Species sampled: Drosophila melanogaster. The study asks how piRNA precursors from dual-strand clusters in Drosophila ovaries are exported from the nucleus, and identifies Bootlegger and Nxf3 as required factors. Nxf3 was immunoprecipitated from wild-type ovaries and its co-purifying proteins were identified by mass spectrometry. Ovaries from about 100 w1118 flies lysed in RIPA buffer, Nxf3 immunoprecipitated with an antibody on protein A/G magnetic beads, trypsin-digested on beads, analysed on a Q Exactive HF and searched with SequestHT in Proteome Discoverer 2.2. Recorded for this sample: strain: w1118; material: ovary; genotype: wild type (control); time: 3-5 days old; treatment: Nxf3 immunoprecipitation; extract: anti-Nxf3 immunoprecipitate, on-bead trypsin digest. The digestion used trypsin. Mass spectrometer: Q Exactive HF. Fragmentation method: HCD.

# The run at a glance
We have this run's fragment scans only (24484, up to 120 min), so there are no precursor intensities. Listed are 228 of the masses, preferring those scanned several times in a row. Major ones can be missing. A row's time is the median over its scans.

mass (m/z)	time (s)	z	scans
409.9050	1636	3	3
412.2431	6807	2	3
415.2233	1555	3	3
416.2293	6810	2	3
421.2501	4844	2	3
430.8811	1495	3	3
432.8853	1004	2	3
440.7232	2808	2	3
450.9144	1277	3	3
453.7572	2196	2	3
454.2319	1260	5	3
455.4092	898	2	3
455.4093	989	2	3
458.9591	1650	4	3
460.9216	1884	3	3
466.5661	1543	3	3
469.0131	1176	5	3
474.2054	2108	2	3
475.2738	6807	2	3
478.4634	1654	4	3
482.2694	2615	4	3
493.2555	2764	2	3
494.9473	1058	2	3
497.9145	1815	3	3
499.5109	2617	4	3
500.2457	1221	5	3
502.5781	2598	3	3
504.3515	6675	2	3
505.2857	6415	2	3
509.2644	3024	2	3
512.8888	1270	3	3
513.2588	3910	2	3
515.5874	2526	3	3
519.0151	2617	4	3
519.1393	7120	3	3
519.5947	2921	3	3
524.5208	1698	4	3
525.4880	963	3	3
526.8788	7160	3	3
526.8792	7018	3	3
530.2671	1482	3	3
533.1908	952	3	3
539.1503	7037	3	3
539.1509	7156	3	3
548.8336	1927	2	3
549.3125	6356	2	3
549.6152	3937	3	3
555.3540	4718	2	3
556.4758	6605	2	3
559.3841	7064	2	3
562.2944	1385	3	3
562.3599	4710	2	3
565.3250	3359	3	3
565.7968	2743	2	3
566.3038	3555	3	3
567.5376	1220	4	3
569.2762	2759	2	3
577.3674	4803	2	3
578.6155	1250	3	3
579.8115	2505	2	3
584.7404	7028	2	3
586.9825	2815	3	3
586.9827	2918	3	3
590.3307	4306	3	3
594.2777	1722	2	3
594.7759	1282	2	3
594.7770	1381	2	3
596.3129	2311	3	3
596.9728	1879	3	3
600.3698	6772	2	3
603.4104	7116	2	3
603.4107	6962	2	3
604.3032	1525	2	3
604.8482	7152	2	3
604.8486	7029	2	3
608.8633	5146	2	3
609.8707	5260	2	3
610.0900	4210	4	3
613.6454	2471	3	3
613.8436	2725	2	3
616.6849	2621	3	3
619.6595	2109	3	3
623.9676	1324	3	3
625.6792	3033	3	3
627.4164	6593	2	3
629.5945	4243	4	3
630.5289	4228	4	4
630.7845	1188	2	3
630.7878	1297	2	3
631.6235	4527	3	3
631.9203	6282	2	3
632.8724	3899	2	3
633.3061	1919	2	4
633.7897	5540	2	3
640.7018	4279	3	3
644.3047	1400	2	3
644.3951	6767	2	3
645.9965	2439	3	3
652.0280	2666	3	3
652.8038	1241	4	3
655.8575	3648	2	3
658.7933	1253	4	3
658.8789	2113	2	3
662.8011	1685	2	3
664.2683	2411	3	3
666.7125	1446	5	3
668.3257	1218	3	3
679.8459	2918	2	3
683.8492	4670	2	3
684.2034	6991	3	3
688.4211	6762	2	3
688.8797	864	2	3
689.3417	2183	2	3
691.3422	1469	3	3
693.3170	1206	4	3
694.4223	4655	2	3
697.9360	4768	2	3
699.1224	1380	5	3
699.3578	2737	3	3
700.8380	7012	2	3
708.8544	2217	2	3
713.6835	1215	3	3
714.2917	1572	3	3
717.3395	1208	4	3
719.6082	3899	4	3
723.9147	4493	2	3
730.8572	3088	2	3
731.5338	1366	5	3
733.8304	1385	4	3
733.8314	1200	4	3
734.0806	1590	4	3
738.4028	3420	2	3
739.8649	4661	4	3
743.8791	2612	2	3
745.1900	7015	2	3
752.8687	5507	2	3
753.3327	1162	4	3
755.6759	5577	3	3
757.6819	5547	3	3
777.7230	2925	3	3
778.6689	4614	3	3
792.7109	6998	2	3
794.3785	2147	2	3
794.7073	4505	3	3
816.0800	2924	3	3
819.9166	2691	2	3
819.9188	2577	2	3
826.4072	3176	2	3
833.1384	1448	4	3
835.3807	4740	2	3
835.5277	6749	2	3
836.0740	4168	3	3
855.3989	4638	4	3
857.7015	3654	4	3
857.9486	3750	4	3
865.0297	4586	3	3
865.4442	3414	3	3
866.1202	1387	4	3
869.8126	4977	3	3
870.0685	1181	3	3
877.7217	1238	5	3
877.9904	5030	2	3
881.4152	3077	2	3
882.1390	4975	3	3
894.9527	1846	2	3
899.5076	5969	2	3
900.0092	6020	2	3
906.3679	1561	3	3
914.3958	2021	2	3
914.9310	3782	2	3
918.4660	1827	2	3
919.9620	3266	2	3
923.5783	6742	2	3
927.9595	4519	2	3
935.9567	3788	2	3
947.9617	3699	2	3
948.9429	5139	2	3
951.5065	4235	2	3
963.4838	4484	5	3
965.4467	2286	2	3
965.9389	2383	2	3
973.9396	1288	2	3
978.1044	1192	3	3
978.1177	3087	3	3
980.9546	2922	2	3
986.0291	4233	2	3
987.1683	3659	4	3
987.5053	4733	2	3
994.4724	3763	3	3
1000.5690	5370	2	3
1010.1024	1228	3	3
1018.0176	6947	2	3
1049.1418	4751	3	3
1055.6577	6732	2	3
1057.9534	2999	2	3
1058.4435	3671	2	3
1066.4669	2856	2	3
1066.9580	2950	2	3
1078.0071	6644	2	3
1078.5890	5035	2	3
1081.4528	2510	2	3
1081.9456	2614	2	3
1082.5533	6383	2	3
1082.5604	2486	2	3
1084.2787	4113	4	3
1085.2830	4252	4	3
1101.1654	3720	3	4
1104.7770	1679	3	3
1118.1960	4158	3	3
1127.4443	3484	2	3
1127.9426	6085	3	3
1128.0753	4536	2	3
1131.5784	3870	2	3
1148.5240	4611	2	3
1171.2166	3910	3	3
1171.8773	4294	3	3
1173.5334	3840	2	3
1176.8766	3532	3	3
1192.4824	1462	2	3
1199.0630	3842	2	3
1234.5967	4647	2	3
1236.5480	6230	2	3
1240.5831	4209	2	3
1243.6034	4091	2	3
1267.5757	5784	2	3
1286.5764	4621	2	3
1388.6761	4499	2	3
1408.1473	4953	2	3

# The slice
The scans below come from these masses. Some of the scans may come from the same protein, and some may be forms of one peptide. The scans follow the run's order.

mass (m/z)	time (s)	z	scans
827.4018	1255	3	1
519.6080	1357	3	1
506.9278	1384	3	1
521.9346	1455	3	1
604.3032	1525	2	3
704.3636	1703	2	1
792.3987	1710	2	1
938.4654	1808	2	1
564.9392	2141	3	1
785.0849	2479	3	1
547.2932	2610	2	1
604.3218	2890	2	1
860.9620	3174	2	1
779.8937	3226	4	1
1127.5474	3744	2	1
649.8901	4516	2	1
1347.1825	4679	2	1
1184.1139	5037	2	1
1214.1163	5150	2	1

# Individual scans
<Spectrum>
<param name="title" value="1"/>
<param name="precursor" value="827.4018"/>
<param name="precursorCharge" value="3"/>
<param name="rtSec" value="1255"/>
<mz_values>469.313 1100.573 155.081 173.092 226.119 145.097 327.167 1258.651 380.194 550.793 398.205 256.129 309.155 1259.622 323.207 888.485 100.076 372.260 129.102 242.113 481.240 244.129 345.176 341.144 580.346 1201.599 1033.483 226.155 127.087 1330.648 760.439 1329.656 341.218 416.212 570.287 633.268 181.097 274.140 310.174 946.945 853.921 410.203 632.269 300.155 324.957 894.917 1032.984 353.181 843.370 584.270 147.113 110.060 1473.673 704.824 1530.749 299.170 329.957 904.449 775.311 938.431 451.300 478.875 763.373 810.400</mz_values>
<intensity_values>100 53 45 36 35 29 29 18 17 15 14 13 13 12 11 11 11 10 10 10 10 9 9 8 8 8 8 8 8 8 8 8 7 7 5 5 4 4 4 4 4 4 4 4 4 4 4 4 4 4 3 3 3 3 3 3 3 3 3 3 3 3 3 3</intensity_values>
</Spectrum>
Labelled peaks:
m/z 147.113: y1 +K
m/z 372.260: y3 +PK
m/z 469.313: y4 +P
m/z 760.439: y6 +YQ
m/z 888.485: y7 +Q
m/z 1100.573: y9 +PD
m/z 550.793: y9^2
m/z 1201.599: y10 +T
m/z 1258.651: y11 +G
m/z 1329.656: y12 +A
m/z 1530.749: y15 +GGS
m/z 946.945: y19^2
m/z 1032.984: y21^2 +TA
m/z 173.092: b2 +AT
m/z 244.129: b3 +A
m/z 345.176: b4 +T
m/z 416.212: b5 +A
m/z 129.102: y1-H2O
m/z 451.300: y4-H2O
m/z 580.346: y5-NH3
m/z 894.917: y18-NH3^2
m/z 938.431: y19-NH3^2
m/z 155.081: b2-H2O
m/z 226.119: b3-H2O
m/z 327.167: b4-H2O
m/z 398.205: b5-H2O
m/z 570.287: b7-H2O
m/z 145.097: a2
m/z 226.155: int PK
m/z 256.129: int GTP
m/z 274.140: int TAT
m/z 323.207: int PPK
m/z 341.144: int PDQ
m/z 632.269: int PDQYQ
m/z 1033.483: y21^2+i
Rank 1: ATATATASTSSGGSAGTPDQYQPPKK (confident, 99%)
Source protein: non-specific serine/threonine protein kinase (SRPK, A0A6M3Q7C8)

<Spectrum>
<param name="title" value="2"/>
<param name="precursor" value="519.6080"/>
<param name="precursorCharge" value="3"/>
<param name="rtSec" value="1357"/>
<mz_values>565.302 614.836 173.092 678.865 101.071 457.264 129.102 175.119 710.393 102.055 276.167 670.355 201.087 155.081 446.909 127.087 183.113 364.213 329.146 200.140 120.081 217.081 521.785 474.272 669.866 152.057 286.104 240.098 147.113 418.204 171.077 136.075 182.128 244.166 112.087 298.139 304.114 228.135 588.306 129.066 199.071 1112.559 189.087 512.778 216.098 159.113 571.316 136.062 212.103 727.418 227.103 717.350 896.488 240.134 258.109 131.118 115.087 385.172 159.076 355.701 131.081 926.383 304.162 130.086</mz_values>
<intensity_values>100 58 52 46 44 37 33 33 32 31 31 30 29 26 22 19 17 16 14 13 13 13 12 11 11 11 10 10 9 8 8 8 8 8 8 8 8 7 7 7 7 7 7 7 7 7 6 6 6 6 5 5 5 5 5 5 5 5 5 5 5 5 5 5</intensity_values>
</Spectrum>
Labelled peaks:
m/z 175.119: y1 +R
m/z 276.167: y2 +T
m/z 474.272: y4 +PT
m/z 727.418: y6 +PR
m/z 364.213: y6^2
m/z 457.264: y8^2 +SV
m/z 521.785: y9^2 +E
m/z 565.302: y10^2 +S
m/z 614.836: y11^2 +V
m/z 678.865: y12^2 +Q
m/z 201.087: b2 +AE
m/z 329.146: b3 +Q
m/z 710.393: y6-NH3
m/z 355.701: y6-NH3^2
m/z 896.488: y8-NH3
m/z 512.778: y9-H2O^2
m/z 669.866: y12-H2O^2
m/z 670.355: y12-NH3^2
m/z 173.092: a2
m/z 189.087: int SE-CO
m/z 199.071: int SE-H2O
m/z 200.140: int QV-CO
m/z 217.081: int SE
m/z 228.135: int QV
m/z 240.098: int EQ-H2O
m/z 258.109: int EQ
m/z 286.104: int SES-H2O
m/z 304.114: int SES
m/z 101.071: immonium Q
m/z 102.055: immonium E
m/z 112.087: immonium R-NH3
Rank 1: AEQVSESVPRPTTR (confident, 99%)
Source protein: Kank, isoform D (Kank, A8DYE0)

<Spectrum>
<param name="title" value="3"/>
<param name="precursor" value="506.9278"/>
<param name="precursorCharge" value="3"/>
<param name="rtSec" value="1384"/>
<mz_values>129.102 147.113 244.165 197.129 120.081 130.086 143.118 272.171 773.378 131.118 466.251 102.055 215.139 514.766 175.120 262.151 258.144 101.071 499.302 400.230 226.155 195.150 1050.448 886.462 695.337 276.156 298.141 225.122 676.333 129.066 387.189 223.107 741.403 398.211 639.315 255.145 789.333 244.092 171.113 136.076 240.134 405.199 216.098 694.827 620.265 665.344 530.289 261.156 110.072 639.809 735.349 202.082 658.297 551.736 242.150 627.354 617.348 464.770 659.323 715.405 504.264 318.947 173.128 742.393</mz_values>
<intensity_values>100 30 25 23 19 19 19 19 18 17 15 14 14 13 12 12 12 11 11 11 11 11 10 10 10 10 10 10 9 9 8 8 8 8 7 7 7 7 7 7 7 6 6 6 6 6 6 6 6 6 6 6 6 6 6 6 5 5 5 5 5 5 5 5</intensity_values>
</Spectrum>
Labelled peaks:
m/z 147.113: y1 +K
m/z 276.156: y2 +E
m/z 405.199: y3 +E
m/z 504.264: y4 +V
m/z 617.348: y5 +L
m/z 639.315: y11^2
m/z 242.150: b2 +LQ
m/z 129.102: y1-H2O
m/z 130.086: y1-NH3
m/z 258.144: y2-H2O
m/z 387.189: y3-H2O
m/z 694.827: y12-NH3^2
m/z 225.122: b2-NH3
m/z 101.071: immonium Q
m/z 102.055: immonium E
Rank 1: LQDSNTDKLVEEK (confident, 99%)
Source protein: Lysophospholipid acyltransferase 5 (nes, Q9VVX5)

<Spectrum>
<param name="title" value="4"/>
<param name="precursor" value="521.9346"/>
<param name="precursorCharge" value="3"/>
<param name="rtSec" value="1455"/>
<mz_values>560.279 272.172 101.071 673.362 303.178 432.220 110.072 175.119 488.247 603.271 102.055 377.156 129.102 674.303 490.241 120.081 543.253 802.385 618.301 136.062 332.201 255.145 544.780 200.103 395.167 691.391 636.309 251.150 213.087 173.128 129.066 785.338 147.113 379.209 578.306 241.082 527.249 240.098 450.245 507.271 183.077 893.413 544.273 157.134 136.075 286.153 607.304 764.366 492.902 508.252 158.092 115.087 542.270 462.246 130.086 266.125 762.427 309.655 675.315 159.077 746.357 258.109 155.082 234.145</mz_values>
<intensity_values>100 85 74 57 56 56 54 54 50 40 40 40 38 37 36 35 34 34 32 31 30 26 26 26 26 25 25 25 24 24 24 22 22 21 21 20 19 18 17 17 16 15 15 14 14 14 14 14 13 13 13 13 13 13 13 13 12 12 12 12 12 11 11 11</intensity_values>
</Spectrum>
Labelled peaks:
m/z 175.119: y1 +R
m/z 272.172: y2 +P
m/z 488.247: y4 +SE
m/z 603.271: y5 +D
m/z 200.103: b2 +AQ
m/z 450.245: b4 +LH
m/z 578.306: b5 +Q
m/z 691.391: b6 +L
m/z 762.427: b7 +A
m/z 158.092: y1-NH3
m/z 255.145: y2-NH3
m/z 785.338: y7-NH3
m/z 183.077: b2-NH3
m/z 379.209: int QLH
m/z 507.271: int QLHQ
m/z 101.071: immonium Q
m/z 102.055: immonium E
m/z 110.072: immonium H
Rank 1: AQLHQLAQADSEPR (confident, 99%)
Source protein: Kank, isoform D (Kank, A8DYE0)

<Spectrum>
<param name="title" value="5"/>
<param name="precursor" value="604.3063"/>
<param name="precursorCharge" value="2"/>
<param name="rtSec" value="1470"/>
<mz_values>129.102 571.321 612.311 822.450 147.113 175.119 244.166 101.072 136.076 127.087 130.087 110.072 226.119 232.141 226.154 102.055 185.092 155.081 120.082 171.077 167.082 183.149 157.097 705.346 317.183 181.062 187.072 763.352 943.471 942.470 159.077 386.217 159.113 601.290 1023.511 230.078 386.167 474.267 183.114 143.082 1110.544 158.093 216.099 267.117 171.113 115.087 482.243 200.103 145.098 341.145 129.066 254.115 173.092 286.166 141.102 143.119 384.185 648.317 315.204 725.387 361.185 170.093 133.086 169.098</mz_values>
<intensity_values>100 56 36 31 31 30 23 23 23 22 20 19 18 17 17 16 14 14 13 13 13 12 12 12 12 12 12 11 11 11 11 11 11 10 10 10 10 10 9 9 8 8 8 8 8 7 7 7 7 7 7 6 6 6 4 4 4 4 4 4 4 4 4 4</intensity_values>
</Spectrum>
Labelled peaks:
m/z 175.119: y1 +R
m/z 386.217: y3 +PN
m/z 612.311: y5 +PE
m/z 725.387: y6 +I
m/z 822.450: y7 +P
m/z 1023.511: y9 +SN
m/z 1110.544: y10 +S
m/z 185.092: b2 +PS
m/z 386.167: b4 +SN
m/z 158.093: y1-NH3
m/z 167.082: b2-H2O
m/z 254.115: b3-H2O
m/z 157.097: a2
m/z 341.145: int EPN
m/z 102.055: immonium E
Rank 1: PSSNPIPEPNR (confident, 99%)
Source protein: non-specific serine/threonine protein kinase (SRPK, A0A6M3Q7C8)

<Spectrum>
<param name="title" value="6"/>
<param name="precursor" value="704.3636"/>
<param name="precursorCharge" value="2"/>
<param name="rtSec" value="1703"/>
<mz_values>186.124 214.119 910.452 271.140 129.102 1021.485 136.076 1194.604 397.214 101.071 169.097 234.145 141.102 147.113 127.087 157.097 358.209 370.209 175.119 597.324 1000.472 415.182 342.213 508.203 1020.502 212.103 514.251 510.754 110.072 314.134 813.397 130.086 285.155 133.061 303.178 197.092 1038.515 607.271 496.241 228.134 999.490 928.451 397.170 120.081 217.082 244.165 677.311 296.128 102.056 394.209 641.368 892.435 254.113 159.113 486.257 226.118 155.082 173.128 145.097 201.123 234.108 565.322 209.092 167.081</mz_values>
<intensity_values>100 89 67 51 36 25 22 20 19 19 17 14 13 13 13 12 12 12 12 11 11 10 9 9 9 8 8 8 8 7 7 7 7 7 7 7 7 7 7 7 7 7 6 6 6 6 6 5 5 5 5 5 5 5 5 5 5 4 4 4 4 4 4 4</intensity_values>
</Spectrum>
Labelled peaks:
m/z 147.113: y1 +K
m/z 234.145: y2 +S
m/z 597.324: y5 +TVY
m/z 813.397: y7 +SE
m/z 910.452: y8 +P
m/z 1038.515: y9 +Q
m/z 1194.604: y11 +GV
m/z 214.119: b2 +NV
m/z 271.140: b3 +G
m/z 370.209: b4 +V
m/z 129.102: y1-H2O
m/z 130.086: y1-NH3
m/z 892.435: y8-H2O
m/z 1020.502: y9-H2O
m/z 1021.485: y9-NH3
m/z 510.754: y9-H2O^2
m/z 197.092: b2-NH3
m/z 254.113: b3-NH3
m/z 186.124: a2
m/z 342.213: a4
m/z 157.097: int VG
m/z 173.128: int TV-CO
m/z 201.123: int TV
m/z 217.082: int SE
m/z 226.118: int QP
m/z 228.134: int VQ
m/z 285.155: int GVQ
m/z 314.134: int PSE
m/z 415.182: int PSET
m/z 514.251: int PSETV
m/z 677.311: int PSETVY
m/z 101.071: immonium Q
m/z 102.056: immonium E
m/z 136.076: immonium Y
Rank 1: NVGVQPSETVYSK (confident, 99%)
Source protein: Kank, isoform D (Kank, A8DYE0)

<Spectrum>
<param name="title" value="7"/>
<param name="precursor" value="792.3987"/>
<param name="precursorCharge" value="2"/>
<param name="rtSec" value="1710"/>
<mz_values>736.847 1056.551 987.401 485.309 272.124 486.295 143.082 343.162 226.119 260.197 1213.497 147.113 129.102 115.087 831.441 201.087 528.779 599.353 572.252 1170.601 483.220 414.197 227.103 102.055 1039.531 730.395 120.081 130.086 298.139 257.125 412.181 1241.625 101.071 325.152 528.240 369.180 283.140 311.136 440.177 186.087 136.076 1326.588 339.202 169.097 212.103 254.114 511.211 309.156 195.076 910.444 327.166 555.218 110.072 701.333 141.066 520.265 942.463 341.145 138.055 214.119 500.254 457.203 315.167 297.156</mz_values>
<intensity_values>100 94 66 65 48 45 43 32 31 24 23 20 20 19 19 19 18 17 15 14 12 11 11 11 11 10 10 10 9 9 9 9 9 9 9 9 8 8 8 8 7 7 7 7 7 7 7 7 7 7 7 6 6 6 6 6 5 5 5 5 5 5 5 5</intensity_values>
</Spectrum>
Labelled peaks:
m/z 147.113: y1 +K
m/z 260.197: y2 +L
m/z 485.309: y4 +PQ
m/z 599.353: y5 +N
m/z 730.395: y6 +M
m/z 831.441: y7 +T
m/z 1056.551: y9 +PQ
m/z 528.779: y9^2
m/z 1170.601: y10 +N
m/z 1241.625: y11 +A
m/z 143.082: b2 +AA
m/z 272.124: b3 +E
m/z 343.162: b4 +A
m/z 414.197: b5 +A
m/z 528.240: b6 +N
m/z 129.102: y1-H2O
m/z 130.086: y1-NH3
m/z 942.463: y8-NH3
m/z 1039.531: y9-NH3
m/z 520.265: y9-NH3^2
m/z 254.114: b3-H2O
m/z 325.152: b4-H2O
m/z 511.211: b6-NH3
m/z 115.087: a2
m/z 315.167: a4
m/z 186.087: int AN
m/z 201.087: int AE
m/z 212.103: int NP
m/z 226.119: int PQ
m/z 257.125: int AAN
m/z 283.140: int ANP
m/z 309.156: int PQT-H2O
m/z 327.166: int PQT
m/z 339.202: int PQL
m/z 572.252: int PQTMN
m/z 101.071: immonium Q
m/z 102.055: immonium E
Rank 1: AAEAANPQTMNPQLK (confident, 99%)
Source protein: Protein associated with topo II related - 1, isoform A (Patr-1, Q9VEN9)

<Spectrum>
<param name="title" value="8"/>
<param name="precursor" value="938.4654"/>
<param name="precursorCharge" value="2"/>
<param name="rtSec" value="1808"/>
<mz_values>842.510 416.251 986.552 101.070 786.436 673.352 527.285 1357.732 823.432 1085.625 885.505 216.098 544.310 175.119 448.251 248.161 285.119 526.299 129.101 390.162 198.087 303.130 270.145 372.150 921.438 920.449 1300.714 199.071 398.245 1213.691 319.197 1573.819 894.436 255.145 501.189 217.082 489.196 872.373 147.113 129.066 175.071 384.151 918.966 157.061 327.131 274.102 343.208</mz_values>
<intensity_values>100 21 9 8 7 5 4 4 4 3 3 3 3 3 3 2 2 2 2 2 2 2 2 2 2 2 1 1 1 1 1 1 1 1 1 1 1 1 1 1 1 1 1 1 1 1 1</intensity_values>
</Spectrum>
Labelled peaks:
m/z 147.113: y1 +K
m/z 248.161: y2 +T
m/z 319.197: y3 +A
m/z 416.251: y4 +P
m/z 544.310: y5 +Q
m/z 673.352: y6 +E
m/z 786.436: y7 +I
m/z 885.505: y8 +V
m/z 986.552: y9 +T
m/z 1085.625: y10 +V
m/z 1300.714: y12 +SQ
m/z 1357.732: y13 +G
m/z 1573.819: y15 +SE
m/z 175.071: b2 +SS
m/z 303.130: b3 +Q
m/z 390.162: b4 +S
m/z 129.101: y1-H2O
m/z 526.299: y5-H2O
m/z 527.285: y5-NH3
m/z 157.061: b2-H2O
m/z 285.119: b3-H2O
m/z 372.150: b4-H2O
m/z 501.189: b5-H2O
m/z 872.373: b9-H2O
m/z 270.145: int PAT
m/z 274.102: int SEG
m/z 101.070: immonium Q
Rank 1: SSQSEGSQVTVIEQPATK (confident, 99%)
Source protein: Kank, isoform D (Kank, A8DYE0)

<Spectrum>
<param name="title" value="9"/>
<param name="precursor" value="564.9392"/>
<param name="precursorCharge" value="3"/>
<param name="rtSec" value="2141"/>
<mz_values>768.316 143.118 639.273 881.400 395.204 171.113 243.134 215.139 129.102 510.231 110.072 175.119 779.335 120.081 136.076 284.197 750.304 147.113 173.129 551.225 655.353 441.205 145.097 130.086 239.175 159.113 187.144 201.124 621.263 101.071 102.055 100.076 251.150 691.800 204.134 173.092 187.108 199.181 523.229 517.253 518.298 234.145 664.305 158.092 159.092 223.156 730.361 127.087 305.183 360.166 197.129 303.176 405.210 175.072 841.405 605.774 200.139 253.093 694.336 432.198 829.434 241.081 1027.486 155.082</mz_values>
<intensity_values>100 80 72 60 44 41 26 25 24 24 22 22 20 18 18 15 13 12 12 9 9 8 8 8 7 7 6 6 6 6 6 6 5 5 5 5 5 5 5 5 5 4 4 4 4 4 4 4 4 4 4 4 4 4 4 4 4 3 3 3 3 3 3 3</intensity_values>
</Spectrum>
Labelled peaks:
m/z 147.113: y1 +K
m/z 204.134: y2 +G
m/z 305.183: y3 +T
m/z 694.336: y7
m/z 841.405: y8 +F
m/z 1027.486: y9 +W
m/z 173.092: b2 +AT
m/z 129.102: y1-H2O
m/z 130.086: y1-NH3
m/z 187.108: y2-NH3
m/z 155.082: b2-H2O
m/z 145.097: a2
m/z 101.071: immonium Q
m/z 110.072: immonium H
m/z 120.081: immonium F
m/z 159.092: immonium W
Rank 1: ATIQDHWFTNSSTGK (fairly confident, 90%)
Source protein: Kank, isoform D (Kank, A8DYE0)

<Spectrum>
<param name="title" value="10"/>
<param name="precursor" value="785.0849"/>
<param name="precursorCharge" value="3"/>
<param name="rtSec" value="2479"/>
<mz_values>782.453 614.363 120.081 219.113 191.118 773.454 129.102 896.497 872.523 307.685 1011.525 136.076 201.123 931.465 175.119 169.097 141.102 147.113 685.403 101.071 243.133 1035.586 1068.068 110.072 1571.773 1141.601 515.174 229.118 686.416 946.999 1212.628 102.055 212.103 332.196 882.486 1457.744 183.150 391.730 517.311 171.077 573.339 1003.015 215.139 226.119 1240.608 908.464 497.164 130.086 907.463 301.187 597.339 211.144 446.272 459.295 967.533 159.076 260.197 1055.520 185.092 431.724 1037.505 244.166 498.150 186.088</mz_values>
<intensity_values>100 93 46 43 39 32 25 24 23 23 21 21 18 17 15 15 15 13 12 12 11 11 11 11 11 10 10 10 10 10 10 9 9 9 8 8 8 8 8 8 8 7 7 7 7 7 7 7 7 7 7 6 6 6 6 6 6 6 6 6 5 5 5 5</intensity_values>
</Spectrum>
Labelled peaks:
m/z 175.119: y1 +R
m/z 446.272: y4 +GIT
m/z 517.311: y5 +A
m/z 614.363: y6 +P
m/z 307.685: y6^2
m/z 685.403: y7 +A
m/z 782.453: y8 +P
m/z 391.730: y8^2
m/z 896.497: y9 +N
m/z 967.533: y10 +A
m/z 882.486: y18^2
m/z 946.999: y19^2 +E
m/z 1011.525: y20^2 +E
m/z 1068.068: y21^2 +I
m/z 219.113: b2 +AF
m/z 332.196: b3 +I
m/z 931.465: b8
m/z 1141.601: b10 +PI
m/z 1212.628: b11 +A
m/z 1457.744: b14 +SSA
m/z 1571.773: b15 +N
m/z 597.339: y6-NH3
m/z 1003.015: y20-NH3^2
m/z 191.118: a2
m/z 141.102: int PA-CO
m/z 159.076: int AS
m/z 169.097: int PA
m/z 183.150: int PI-CO
m/z 186.088: int NA
m/z 211.144: int PI
m/z 212.103: int NP
m/z 215.139: int IT
m/z 226.119: int PAG
m/z 243.133: int IE
m/z 102.055: immonium E
m/z 120.081: immonium F
Rank 1: AFIEENARPIASSANPAPAGITR (confident, 99%)
Source protein: Kank, isoform D (Kank, A8DYE0)

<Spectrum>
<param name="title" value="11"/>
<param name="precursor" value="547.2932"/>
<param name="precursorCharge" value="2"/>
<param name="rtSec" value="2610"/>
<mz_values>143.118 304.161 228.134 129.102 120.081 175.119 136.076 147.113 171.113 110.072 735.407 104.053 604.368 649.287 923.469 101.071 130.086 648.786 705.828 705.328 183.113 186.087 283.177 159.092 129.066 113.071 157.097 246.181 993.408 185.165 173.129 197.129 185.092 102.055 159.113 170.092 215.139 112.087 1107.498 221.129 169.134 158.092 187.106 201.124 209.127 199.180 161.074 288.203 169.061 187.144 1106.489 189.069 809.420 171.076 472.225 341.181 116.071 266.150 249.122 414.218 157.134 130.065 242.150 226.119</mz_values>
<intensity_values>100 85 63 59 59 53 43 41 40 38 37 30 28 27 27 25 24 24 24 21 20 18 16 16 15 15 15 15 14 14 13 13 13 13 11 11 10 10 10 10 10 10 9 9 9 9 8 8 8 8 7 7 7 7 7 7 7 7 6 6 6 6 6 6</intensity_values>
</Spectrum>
Labelled peaks:
m/z 147.113: y1 +K
m/z 246.181: y2 +V
m/z 604.368: y6
m/z 735.407: y7 +M
m/z 923.469: y9 +GM
m/z 171.113: b2 +GL
m/z 228.134: b3 +G
m/z 129.102: y1-H2O
m/z 130.086: y1-NH3
m/z 143.118: a2
m/z 104.053: immonium M
Rank 1: GLGMMGSTIVK (confident, 99%)
Source protein: Cytokine-like nuclear factor N-PAC (Ndf, Q8T079)

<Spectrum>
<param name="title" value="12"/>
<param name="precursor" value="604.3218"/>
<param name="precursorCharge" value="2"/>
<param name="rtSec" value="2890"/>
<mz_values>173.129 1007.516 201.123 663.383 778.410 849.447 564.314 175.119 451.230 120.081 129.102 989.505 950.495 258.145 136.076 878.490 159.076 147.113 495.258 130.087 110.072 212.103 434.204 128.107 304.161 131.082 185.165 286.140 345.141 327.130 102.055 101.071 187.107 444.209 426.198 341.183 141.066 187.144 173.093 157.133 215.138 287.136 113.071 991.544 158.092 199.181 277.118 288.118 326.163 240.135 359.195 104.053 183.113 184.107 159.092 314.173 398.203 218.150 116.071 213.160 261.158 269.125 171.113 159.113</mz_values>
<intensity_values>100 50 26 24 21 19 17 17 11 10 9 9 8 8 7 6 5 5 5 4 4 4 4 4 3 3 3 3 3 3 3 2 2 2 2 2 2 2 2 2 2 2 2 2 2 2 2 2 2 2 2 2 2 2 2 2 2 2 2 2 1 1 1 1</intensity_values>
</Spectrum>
Labelled peaks:
m/z 175.119: y1 +R
m/z 304.161: y2 +E
m/z 451.230: y3 +F
m/z 564.314: y4 +I
m/z 663.383: y5 +V
m/z 778.410: y6 +D
m/z 849.447: y7 +A
m/z 950.495: y8 +T
m/z 1007.516: y9 +G
m/z 201.123: b2 +SL
m/z 258.145: b3 +G
m/z 359.195: b4 +T
m/z 158.092: y1-NH3
m/z 287.136: y2-NH3
m/z 434.204: y3-NH3
m/z 989.505: y9-H2O
m/z 495.258: y9-H2O^2
m/z 183.113: b2-H2O
m/z 240.135: b3-H2O
m/z 341.183: b4-H2O
m/z 173.129: a2
m/z 131.082: int GT-CO
m/z 141.066: int GT-H2O
m/z 159.076: int GT
m/z 171.113: int LG
m/z 173.093: int TA
m/z 185.165: int VI-CO
m/z 213.160: int VI
m/z 261.158: int IF
m/z 277.118: int FE
m/z 286.140: int ADV
m/z 288.118: int TAD
m/z 345.141: int GTAD
m/z 102.055: immonium E
m/z 120.081: immonium F
Rank 1: SLGTADVIFER (confident, 99%)
Source protein: LD24793p (Ref1, Q9V3E7)

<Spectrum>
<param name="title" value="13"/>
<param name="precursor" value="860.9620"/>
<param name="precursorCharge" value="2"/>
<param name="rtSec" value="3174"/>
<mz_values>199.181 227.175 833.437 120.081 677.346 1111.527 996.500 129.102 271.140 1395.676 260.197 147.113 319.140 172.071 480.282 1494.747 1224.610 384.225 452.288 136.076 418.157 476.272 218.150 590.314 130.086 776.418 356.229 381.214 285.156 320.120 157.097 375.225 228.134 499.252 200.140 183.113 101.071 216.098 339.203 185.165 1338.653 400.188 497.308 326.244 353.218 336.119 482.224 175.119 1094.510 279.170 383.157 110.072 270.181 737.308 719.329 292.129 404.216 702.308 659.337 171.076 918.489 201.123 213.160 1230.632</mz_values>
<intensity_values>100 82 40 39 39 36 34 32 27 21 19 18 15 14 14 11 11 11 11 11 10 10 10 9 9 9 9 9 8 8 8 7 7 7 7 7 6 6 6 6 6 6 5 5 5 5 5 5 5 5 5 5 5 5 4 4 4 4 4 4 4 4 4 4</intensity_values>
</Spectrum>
Labelled peaks:
m/z 147.113: y1 +K
m/z 260.197: y2 +I
m/z 375.225: y3 +D
m/z 476.272: y4 +T
m/z 590.314: y5 +N
m/z 677.346: y6 +S
m/z 776.418: y7 +V
m/z 833.437: y8 +G
m/z 996.500: y9 +Y
m/z 1111.527: y10 +D
m/z 1224.610: y11 +L
m/z 1338.653: y12 +N
m/z 1395.676: y13 +G
m/z 1494.747: y14 +V
m/z 227.175: b2 +LI
m/z 326.244: b3 +V
m/z 497.308: b5 +GN
m/z 129.102: y1-H2O
m/z 130.086: y1-NH3
m/z 659.337: y6-H2O
m/z 1094.510: y10-NH3
m/z 480.282: b5-NH3
m/z 199.181: a2
m/z 157.097: int VG
m/z 172.071: int GN
m/z 185.165: int IV-CO
m/z 200.140: int NL-CO
m/z 213.160: int IV
m/z 216.098: int NT
m/z 228.134: int NL
m/z 270.181: int IVG
m/z 271.140: int VGN
m/z 285.156: int GNL
m/z 336.119: int DYG
m/z 384.225: int IVGN
m/z 418.157: int SNTD
m/z 136.076: immonium Y
Rank 1: LIVGNLDYGVSNTDIK (confident, 99%)
Source protein: LD24793p (Ref1, Q9V3E7)

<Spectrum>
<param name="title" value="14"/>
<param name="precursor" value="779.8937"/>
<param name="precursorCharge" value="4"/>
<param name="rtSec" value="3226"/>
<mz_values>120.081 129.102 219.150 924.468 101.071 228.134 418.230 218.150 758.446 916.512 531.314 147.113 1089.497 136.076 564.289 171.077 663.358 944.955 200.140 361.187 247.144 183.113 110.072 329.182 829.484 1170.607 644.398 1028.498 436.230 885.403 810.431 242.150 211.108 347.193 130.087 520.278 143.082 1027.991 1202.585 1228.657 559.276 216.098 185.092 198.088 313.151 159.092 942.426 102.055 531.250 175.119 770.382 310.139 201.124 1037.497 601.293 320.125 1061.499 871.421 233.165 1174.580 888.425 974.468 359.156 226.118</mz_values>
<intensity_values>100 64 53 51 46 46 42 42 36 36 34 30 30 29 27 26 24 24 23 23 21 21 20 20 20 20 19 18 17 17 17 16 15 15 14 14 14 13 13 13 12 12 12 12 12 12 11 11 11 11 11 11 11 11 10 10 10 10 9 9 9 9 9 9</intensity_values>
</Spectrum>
Labelled peaks: -
Rank 1: no reliable match

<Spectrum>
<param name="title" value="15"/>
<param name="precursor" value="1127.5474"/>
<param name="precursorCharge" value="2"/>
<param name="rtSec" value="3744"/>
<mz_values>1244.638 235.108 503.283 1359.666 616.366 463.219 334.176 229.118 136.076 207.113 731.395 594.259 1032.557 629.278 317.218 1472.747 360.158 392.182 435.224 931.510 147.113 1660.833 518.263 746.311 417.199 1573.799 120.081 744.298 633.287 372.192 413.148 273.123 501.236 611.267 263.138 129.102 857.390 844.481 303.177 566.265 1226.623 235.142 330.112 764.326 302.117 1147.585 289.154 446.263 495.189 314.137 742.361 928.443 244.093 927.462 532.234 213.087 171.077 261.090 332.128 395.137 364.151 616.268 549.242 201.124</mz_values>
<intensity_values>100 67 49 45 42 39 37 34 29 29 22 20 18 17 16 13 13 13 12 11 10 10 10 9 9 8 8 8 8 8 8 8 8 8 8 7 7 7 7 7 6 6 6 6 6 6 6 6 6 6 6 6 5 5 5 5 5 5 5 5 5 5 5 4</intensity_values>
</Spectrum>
Labelled peaks:
m/z 147.113: y1 +K
m/z 317.218: y3 +GI
m/z 446.263: y4 +E
m/z 503.283: y5 +G
m/z 616.366: y6 +I
m/z 731.395: y7 +D
m/z 844.481: y8 +L
m/z 931.510: y9 +S
m/z 1032.557: y10 +T
m/z 1147.585: y11 +D
m/z 1244.638: y12 +P
m/z 1359.666: y13 +D
m/z 1472.747: y14 +I
m/z 1573.799: y15 +T
m/z 1660.833: y16 +S
m/z 235.108: b2 +AY
m/z 334.176: b3 +V
m/z 463.219: b4 +E
m/z 594.259: b5 +M
m/z 129.102: y1-H2O
m/z 1226.623: y12-H2O
m/z 764.326: b7-H2O
m/z 207.113: a2
m/z 435.224: a4
m/z 566.265: a5
m/z 201.124: int SL
m/z 213.087: int DP
m/z 229.118: int VE
m/z 235.142: int YV-CO
m/z 244.093: int GEG
m/z 261.090: int EM
m/z 263.138: int YV
m/z 314.137: int PDT
m/z 360.158: int VEM
m/z 392.182: int YVE
m/z 417.199: int STID
m/z 629.278: int PDTSLD
m/z 136.076: immonium Y
Rank 1: AYVEMSTIDPDTSLDIGEGIK (confident, 99%)
Source protein: Cytokine-like nuclear factor N-PAC (Ndf, Q8T079)

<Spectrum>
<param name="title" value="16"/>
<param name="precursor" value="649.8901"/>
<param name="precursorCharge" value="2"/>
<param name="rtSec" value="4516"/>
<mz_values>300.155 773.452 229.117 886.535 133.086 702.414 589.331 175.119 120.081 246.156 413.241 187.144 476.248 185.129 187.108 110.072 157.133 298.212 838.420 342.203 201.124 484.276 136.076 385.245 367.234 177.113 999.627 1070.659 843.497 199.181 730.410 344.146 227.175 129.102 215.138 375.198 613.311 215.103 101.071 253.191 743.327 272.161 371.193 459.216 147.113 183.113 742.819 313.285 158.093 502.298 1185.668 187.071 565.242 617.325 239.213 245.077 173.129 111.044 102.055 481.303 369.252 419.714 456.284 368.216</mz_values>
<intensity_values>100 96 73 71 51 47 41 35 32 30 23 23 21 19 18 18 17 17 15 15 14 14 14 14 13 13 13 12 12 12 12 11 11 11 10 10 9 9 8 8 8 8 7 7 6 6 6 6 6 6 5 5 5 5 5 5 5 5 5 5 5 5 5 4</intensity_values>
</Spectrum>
Labelled peaks:
m/z 175.119: y1 +R
m/z 246.156: y2 +A
m/z 375.198: y3 +E
m/z 476.248: y4 +T
m/z 589.331: y5 +I
m/z 702.414: y6 +L
m/z 773.452: y7 +A
m/z 886.535: y8 +L
m/z 999.627: y9 +L
m/z 1070.659: y10 +A
m/z 229.117: b2 +LD
m/z 300.155: b3 +A
m/z 413.241: b4 +L
m/z 158.093: y1-NH3
m/z 459.216: y4-NH3
m/z 201.124: a2
m/z 272.161: a3
m/z 385.245: a4
m/z 157.133: int AL-CO
m/z 185.129: int AL
m/z 187.071: int DA
m/z 187.144: int IT-CO
m/z 199.181: int LL-CO
m/z 215.138: int IT
m/z 227.175: int LL
m/z 298.212: int ALL
m/z 369.252: int ALLA
m/z 102.055: immonium E
Rank 1: LDALLALITEAR (confident, 99%)
Source protein: Protein associated with topo II related - 1, isoform A (Patr-1, Q9VEN9)

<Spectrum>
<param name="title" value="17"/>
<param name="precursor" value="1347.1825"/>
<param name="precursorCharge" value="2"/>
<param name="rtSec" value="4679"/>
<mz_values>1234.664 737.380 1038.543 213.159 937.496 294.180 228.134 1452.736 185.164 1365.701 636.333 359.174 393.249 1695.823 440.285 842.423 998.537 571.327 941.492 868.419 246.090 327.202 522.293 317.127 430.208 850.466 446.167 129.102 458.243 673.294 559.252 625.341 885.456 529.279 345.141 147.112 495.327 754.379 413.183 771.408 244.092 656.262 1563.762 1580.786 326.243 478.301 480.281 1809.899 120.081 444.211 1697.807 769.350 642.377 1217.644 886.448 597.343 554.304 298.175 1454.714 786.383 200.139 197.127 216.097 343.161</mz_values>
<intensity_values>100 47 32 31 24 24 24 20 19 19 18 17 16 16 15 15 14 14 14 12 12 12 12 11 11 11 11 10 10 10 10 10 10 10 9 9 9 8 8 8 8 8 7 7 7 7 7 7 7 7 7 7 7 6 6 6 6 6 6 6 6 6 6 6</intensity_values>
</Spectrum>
Labelled peaks:
m/z 147.112: y1 +K
m/z 294.180: y2 +F
m/z 393.249: y3 +V
m/z 522.293: y4 +E
m/z 636.333: y5 +N
m/z 737.380: y6 +T
m/z 850.466: y7 +I
m/z 937.496: y8 +S
m/z 1038.543: y9 +T
m/z 1234.664: y11 +PV
m/z 1365.701: y12 +M
m/z 1452.736: y13 +S
m/z 1580.786: y14 +Q
m/z 1695.823: y15 +D
m/z 213.159: b2 +LV
m/z 326.243: b3 +L
m/z 440.285: b4 +N
m/z 571.327: b5 +M
m/z 771.408: b7 +AE
m/z 885.456: b8 +N
m/z 998.537: b9 +L
m/z 129.102: y1-H2O
m/z 1217.644: y11-NH3
m/z 1563.762: y14-NH3
m/z 554.304: b5-NH3
m/z 625.341: b6-NH3
m/z 754.379: b7-NH3
m/z 868.419: b8-NH3
m/z 185.164: a2
m/z 197.127: int PV
m/z 200.139: int LN-CO
m/z 216.097: int QS
m/z 228.134: int LN
m/z 244.092: int EN
m/z 246.090: int NM
m/z 298.175: int PVT
m/z 317.127: int NMA
m/z 327.202: int VLN
m/z 343.161: int NLD
m/z 345.141: int TNE
m/z 359.174: int LNM
m/z 430.208: int LNMA
m/z 444.211: int LDQS
m/z 446.167: int NMAE
m/z 458.243: int VLNM
m/z 120.081: immonium F
Rank 1: LVLNMAENLDQSMPVTSITNEVFK (confident, 99%)
Source protein: Cytokine-like nuclear factor N-PAC (Ndf, Q8T079)

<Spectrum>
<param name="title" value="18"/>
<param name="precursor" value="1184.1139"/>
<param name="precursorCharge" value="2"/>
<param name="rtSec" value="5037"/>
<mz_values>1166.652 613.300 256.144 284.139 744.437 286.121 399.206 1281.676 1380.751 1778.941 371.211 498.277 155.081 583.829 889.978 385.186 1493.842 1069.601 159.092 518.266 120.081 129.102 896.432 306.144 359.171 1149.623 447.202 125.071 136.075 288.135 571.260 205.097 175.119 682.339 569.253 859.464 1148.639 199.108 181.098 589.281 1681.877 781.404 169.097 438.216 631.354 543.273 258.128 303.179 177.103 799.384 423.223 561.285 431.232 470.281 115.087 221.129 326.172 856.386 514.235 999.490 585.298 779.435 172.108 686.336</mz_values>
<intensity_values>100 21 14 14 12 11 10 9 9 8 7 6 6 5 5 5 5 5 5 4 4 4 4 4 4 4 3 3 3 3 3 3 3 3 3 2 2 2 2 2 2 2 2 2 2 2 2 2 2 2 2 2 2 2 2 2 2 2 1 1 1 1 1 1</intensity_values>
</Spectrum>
Labelled peaks:
m/z 175.119: y1 +R
m/z 303.179: y2 +Q
m/z 431.232: y3 +Q
m/z 518.266: y4 +S
m/z 631.354: y5 +L
m/z 744.437: y6 +L
m/z 859.464: y7 +D
m/z 1069.601: y9 +PL
m/z 1166.652: y10 +P
m/z 583.829: y10^2
m/z 1281.676: y11 +D
m/z 1380.751: y12 +V
m/z 1493.842: y13 +I
m/z 1681.877: y15 +GM
m/z 1778.941: y16 +P
m/z 889.978: y16^2
m/z 205.097: b2 +GF
m/z 306.144: b3 +T
m/z 589.281: b5 +PW
m/z 686.336: b6 +P
m/z 1148.639: y10-H2O
m/z 1149.623: y10-NH3
m/z 288.135: b3-H2O
m/z 385.186: b4-H2O
m/z 571.260: b5-H2O
m/z 856.386: b8-H2O
m/z 177.103: a2
m/z 561.285: a5
m/z 155.081: int PG
m/z 181.098: int TP-H2O
m/z 199.108: int TP
m/z 256.144: int PW-CO
m/z 284.139: int PW
m/z 286.121: int PGM
m/z 326.172: int PLD
m/z 399.206: int PGMI
m/z 423.223: int DPPL
m/z 438.216: int PWPG
m/z 498.277: int PGMIV
m/z 569.253: int PWPGM
m/z 613.300: int PGMIVD
m/z 682.339: int PWPGMI
m/z 120.081: immonium F
m/z 159.092: immonium W
Rank 1: GFTPWPGMIVDPPLDLLSQQR (confident, 99%)
Source protein: Cytokine-like nuclear factor N-PAC (Ndf, Q8T079)

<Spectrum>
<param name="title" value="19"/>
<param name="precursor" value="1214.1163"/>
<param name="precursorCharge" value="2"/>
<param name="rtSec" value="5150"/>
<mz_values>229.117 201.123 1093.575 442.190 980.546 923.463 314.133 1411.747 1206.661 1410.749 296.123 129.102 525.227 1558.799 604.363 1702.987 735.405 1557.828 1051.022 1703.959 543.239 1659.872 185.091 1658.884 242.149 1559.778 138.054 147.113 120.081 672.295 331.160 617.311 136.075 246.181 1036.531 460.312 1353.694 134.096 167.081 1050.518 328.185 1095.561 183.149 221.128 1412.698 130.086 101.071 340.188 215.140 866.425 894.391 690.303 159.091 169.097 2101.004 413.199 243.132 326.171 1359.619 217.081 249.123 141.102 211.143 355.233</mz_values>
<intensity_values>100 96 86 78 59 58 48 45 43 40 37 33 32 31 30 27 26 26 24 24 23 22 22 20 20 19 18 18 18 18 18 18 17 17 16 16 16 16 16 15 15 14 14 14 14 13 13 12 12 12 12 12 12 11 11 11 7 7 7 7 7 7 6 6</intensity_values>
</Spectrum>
Against scan 11, this peptide measures about 1333.65 Da heavier. The peaks in common include that scan's y1, y2, y6, y7 and y9.
Labelled peaks:
m/z 147.113: y1 +K
m/z 246.181: y2 +V
m/z 460.312: y4 +TI
m/z 604.363: y6 +GS
m/z 735.405: y7 +M
m/z 923.463: y9 +GM
m/z 1093.575: y11 +GL
m/z 1206.661: y12 +L
m/z 1410.749: y14 +GF
m/z 1557.828: y15 +F
m/z 1658.884: y16 +T
m/z 1050.518: y20^2
m/z 229.117: b2 +DI
m/z 328.185: b3 +V
m/z 129.102: y1-H2O
m/z 130.086: y1-NH3
m/z 201.123: a2
m/z 167.081: int PS-H2O
m/z 185.091: int PS
m/z 215.140: int TI
m/z 217.081: int SE
m/z 221.128: int TF-CO
m/z 249.123: int TF
m/z 296.123: int PSE-H2O
m/z 314.133: int PSE
m/z 413.199: int VPSE
m/z 442.190: int PSEQ
m/z 543.239: int PSEQT
m/z 690.303: int PSEQTF
m/z 101.071: immonium Q
m/z 120.081: immonium F
m/z 1051.022: y20^2+i
m/z 1411.747: y14+i
Rank 1: DIVPSEQTFGFLGLGMMGSTIVK (confident, 99%)
Source protein: Cytokine-like nuclear factor N-PAC (Ndf, Q8T079)

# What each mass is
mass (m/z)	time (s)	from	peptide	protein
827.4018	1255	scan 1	ATATATASTSSGGSAGTPDQYQPPKK	SRPK
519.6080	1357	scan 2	AEQVSESVPRPTTR	Kank
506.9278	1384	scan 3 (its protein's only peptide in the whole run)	LQDSNTDKLVEEK	nes (rests on one peptide)
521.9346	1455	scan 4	AQLHQLAQADSEPR	Kank
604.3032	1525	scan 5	PSSNPIPEPNR	SRPK
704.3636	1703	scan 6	NVGVQPSETVYSK	Kank
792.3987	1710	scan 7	AAEAANPQTMNPQLK	Patr-1
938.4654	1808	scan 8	SSQSEGSQVTVIEQPATK	Kank
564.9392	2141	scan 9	ATIQDHWFTNSSTGK	Kank
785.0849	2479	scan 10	AFIEENARPIASSANPAPAGITR	Kank
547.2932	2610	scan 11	GLGMMGSTIVK	Ndf
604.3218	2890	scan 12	SLGTADVIFER	Ref1
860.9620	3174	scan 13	LIVGNLDYGVSNTDIK	Ref1
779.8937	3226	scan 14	unknown	-
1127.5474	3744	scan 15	AYVEMSTIDPDTSLDIGEGIK	Ndf
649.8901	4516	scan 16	LDALLALITEAR	Patr-1
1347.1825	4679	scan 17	LVLNMAENLDQSMPVTSITNEVFK	Ndf
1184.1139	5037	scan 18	GFTPWPGMIVDPPLDLLSQQR	Ndf
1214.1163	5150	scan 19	DIVPSEQTFGFLGLGMMGSTIVK	Ndf

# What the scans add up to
- Scans 1 and 5: 2 peptides of non-specific serine/threonine protein kinase (SRPK, A0A6M3Q7C8). These scans cover residues 47-57 and 84-109 of its 1009 residues.
- Scans 2, 4, 6, 8, 9 and 10: 6 peptides of Kank, isoform D (Kank, A8DYE0). These scans cover residues 55-77, 563-575, 775-788, 1031-1062 and 1101-1115 of its 1339 residues.
- Scans 7 and 16: 2 peptides of Protein associated with topo II related - 1, isoform A (Patr-1, Q9VEN9). These scans cover residues 744-758 and 953-964 of its 968 residues.
- Scans 11, 15, 17, 18 and 19: 5 peptides of Cytokine-like nuclear factor N-PAC (Ndf, Q8T079). These scans cover residues 32-52, 310-332, 405-425 and 558-581 of its 602 residues.
- Scans 12 and 13: 2 peptides of LD24793p (Ref1, Q9V3E7). These scans cover residues 111-126 and 148-158 of its 266 residues.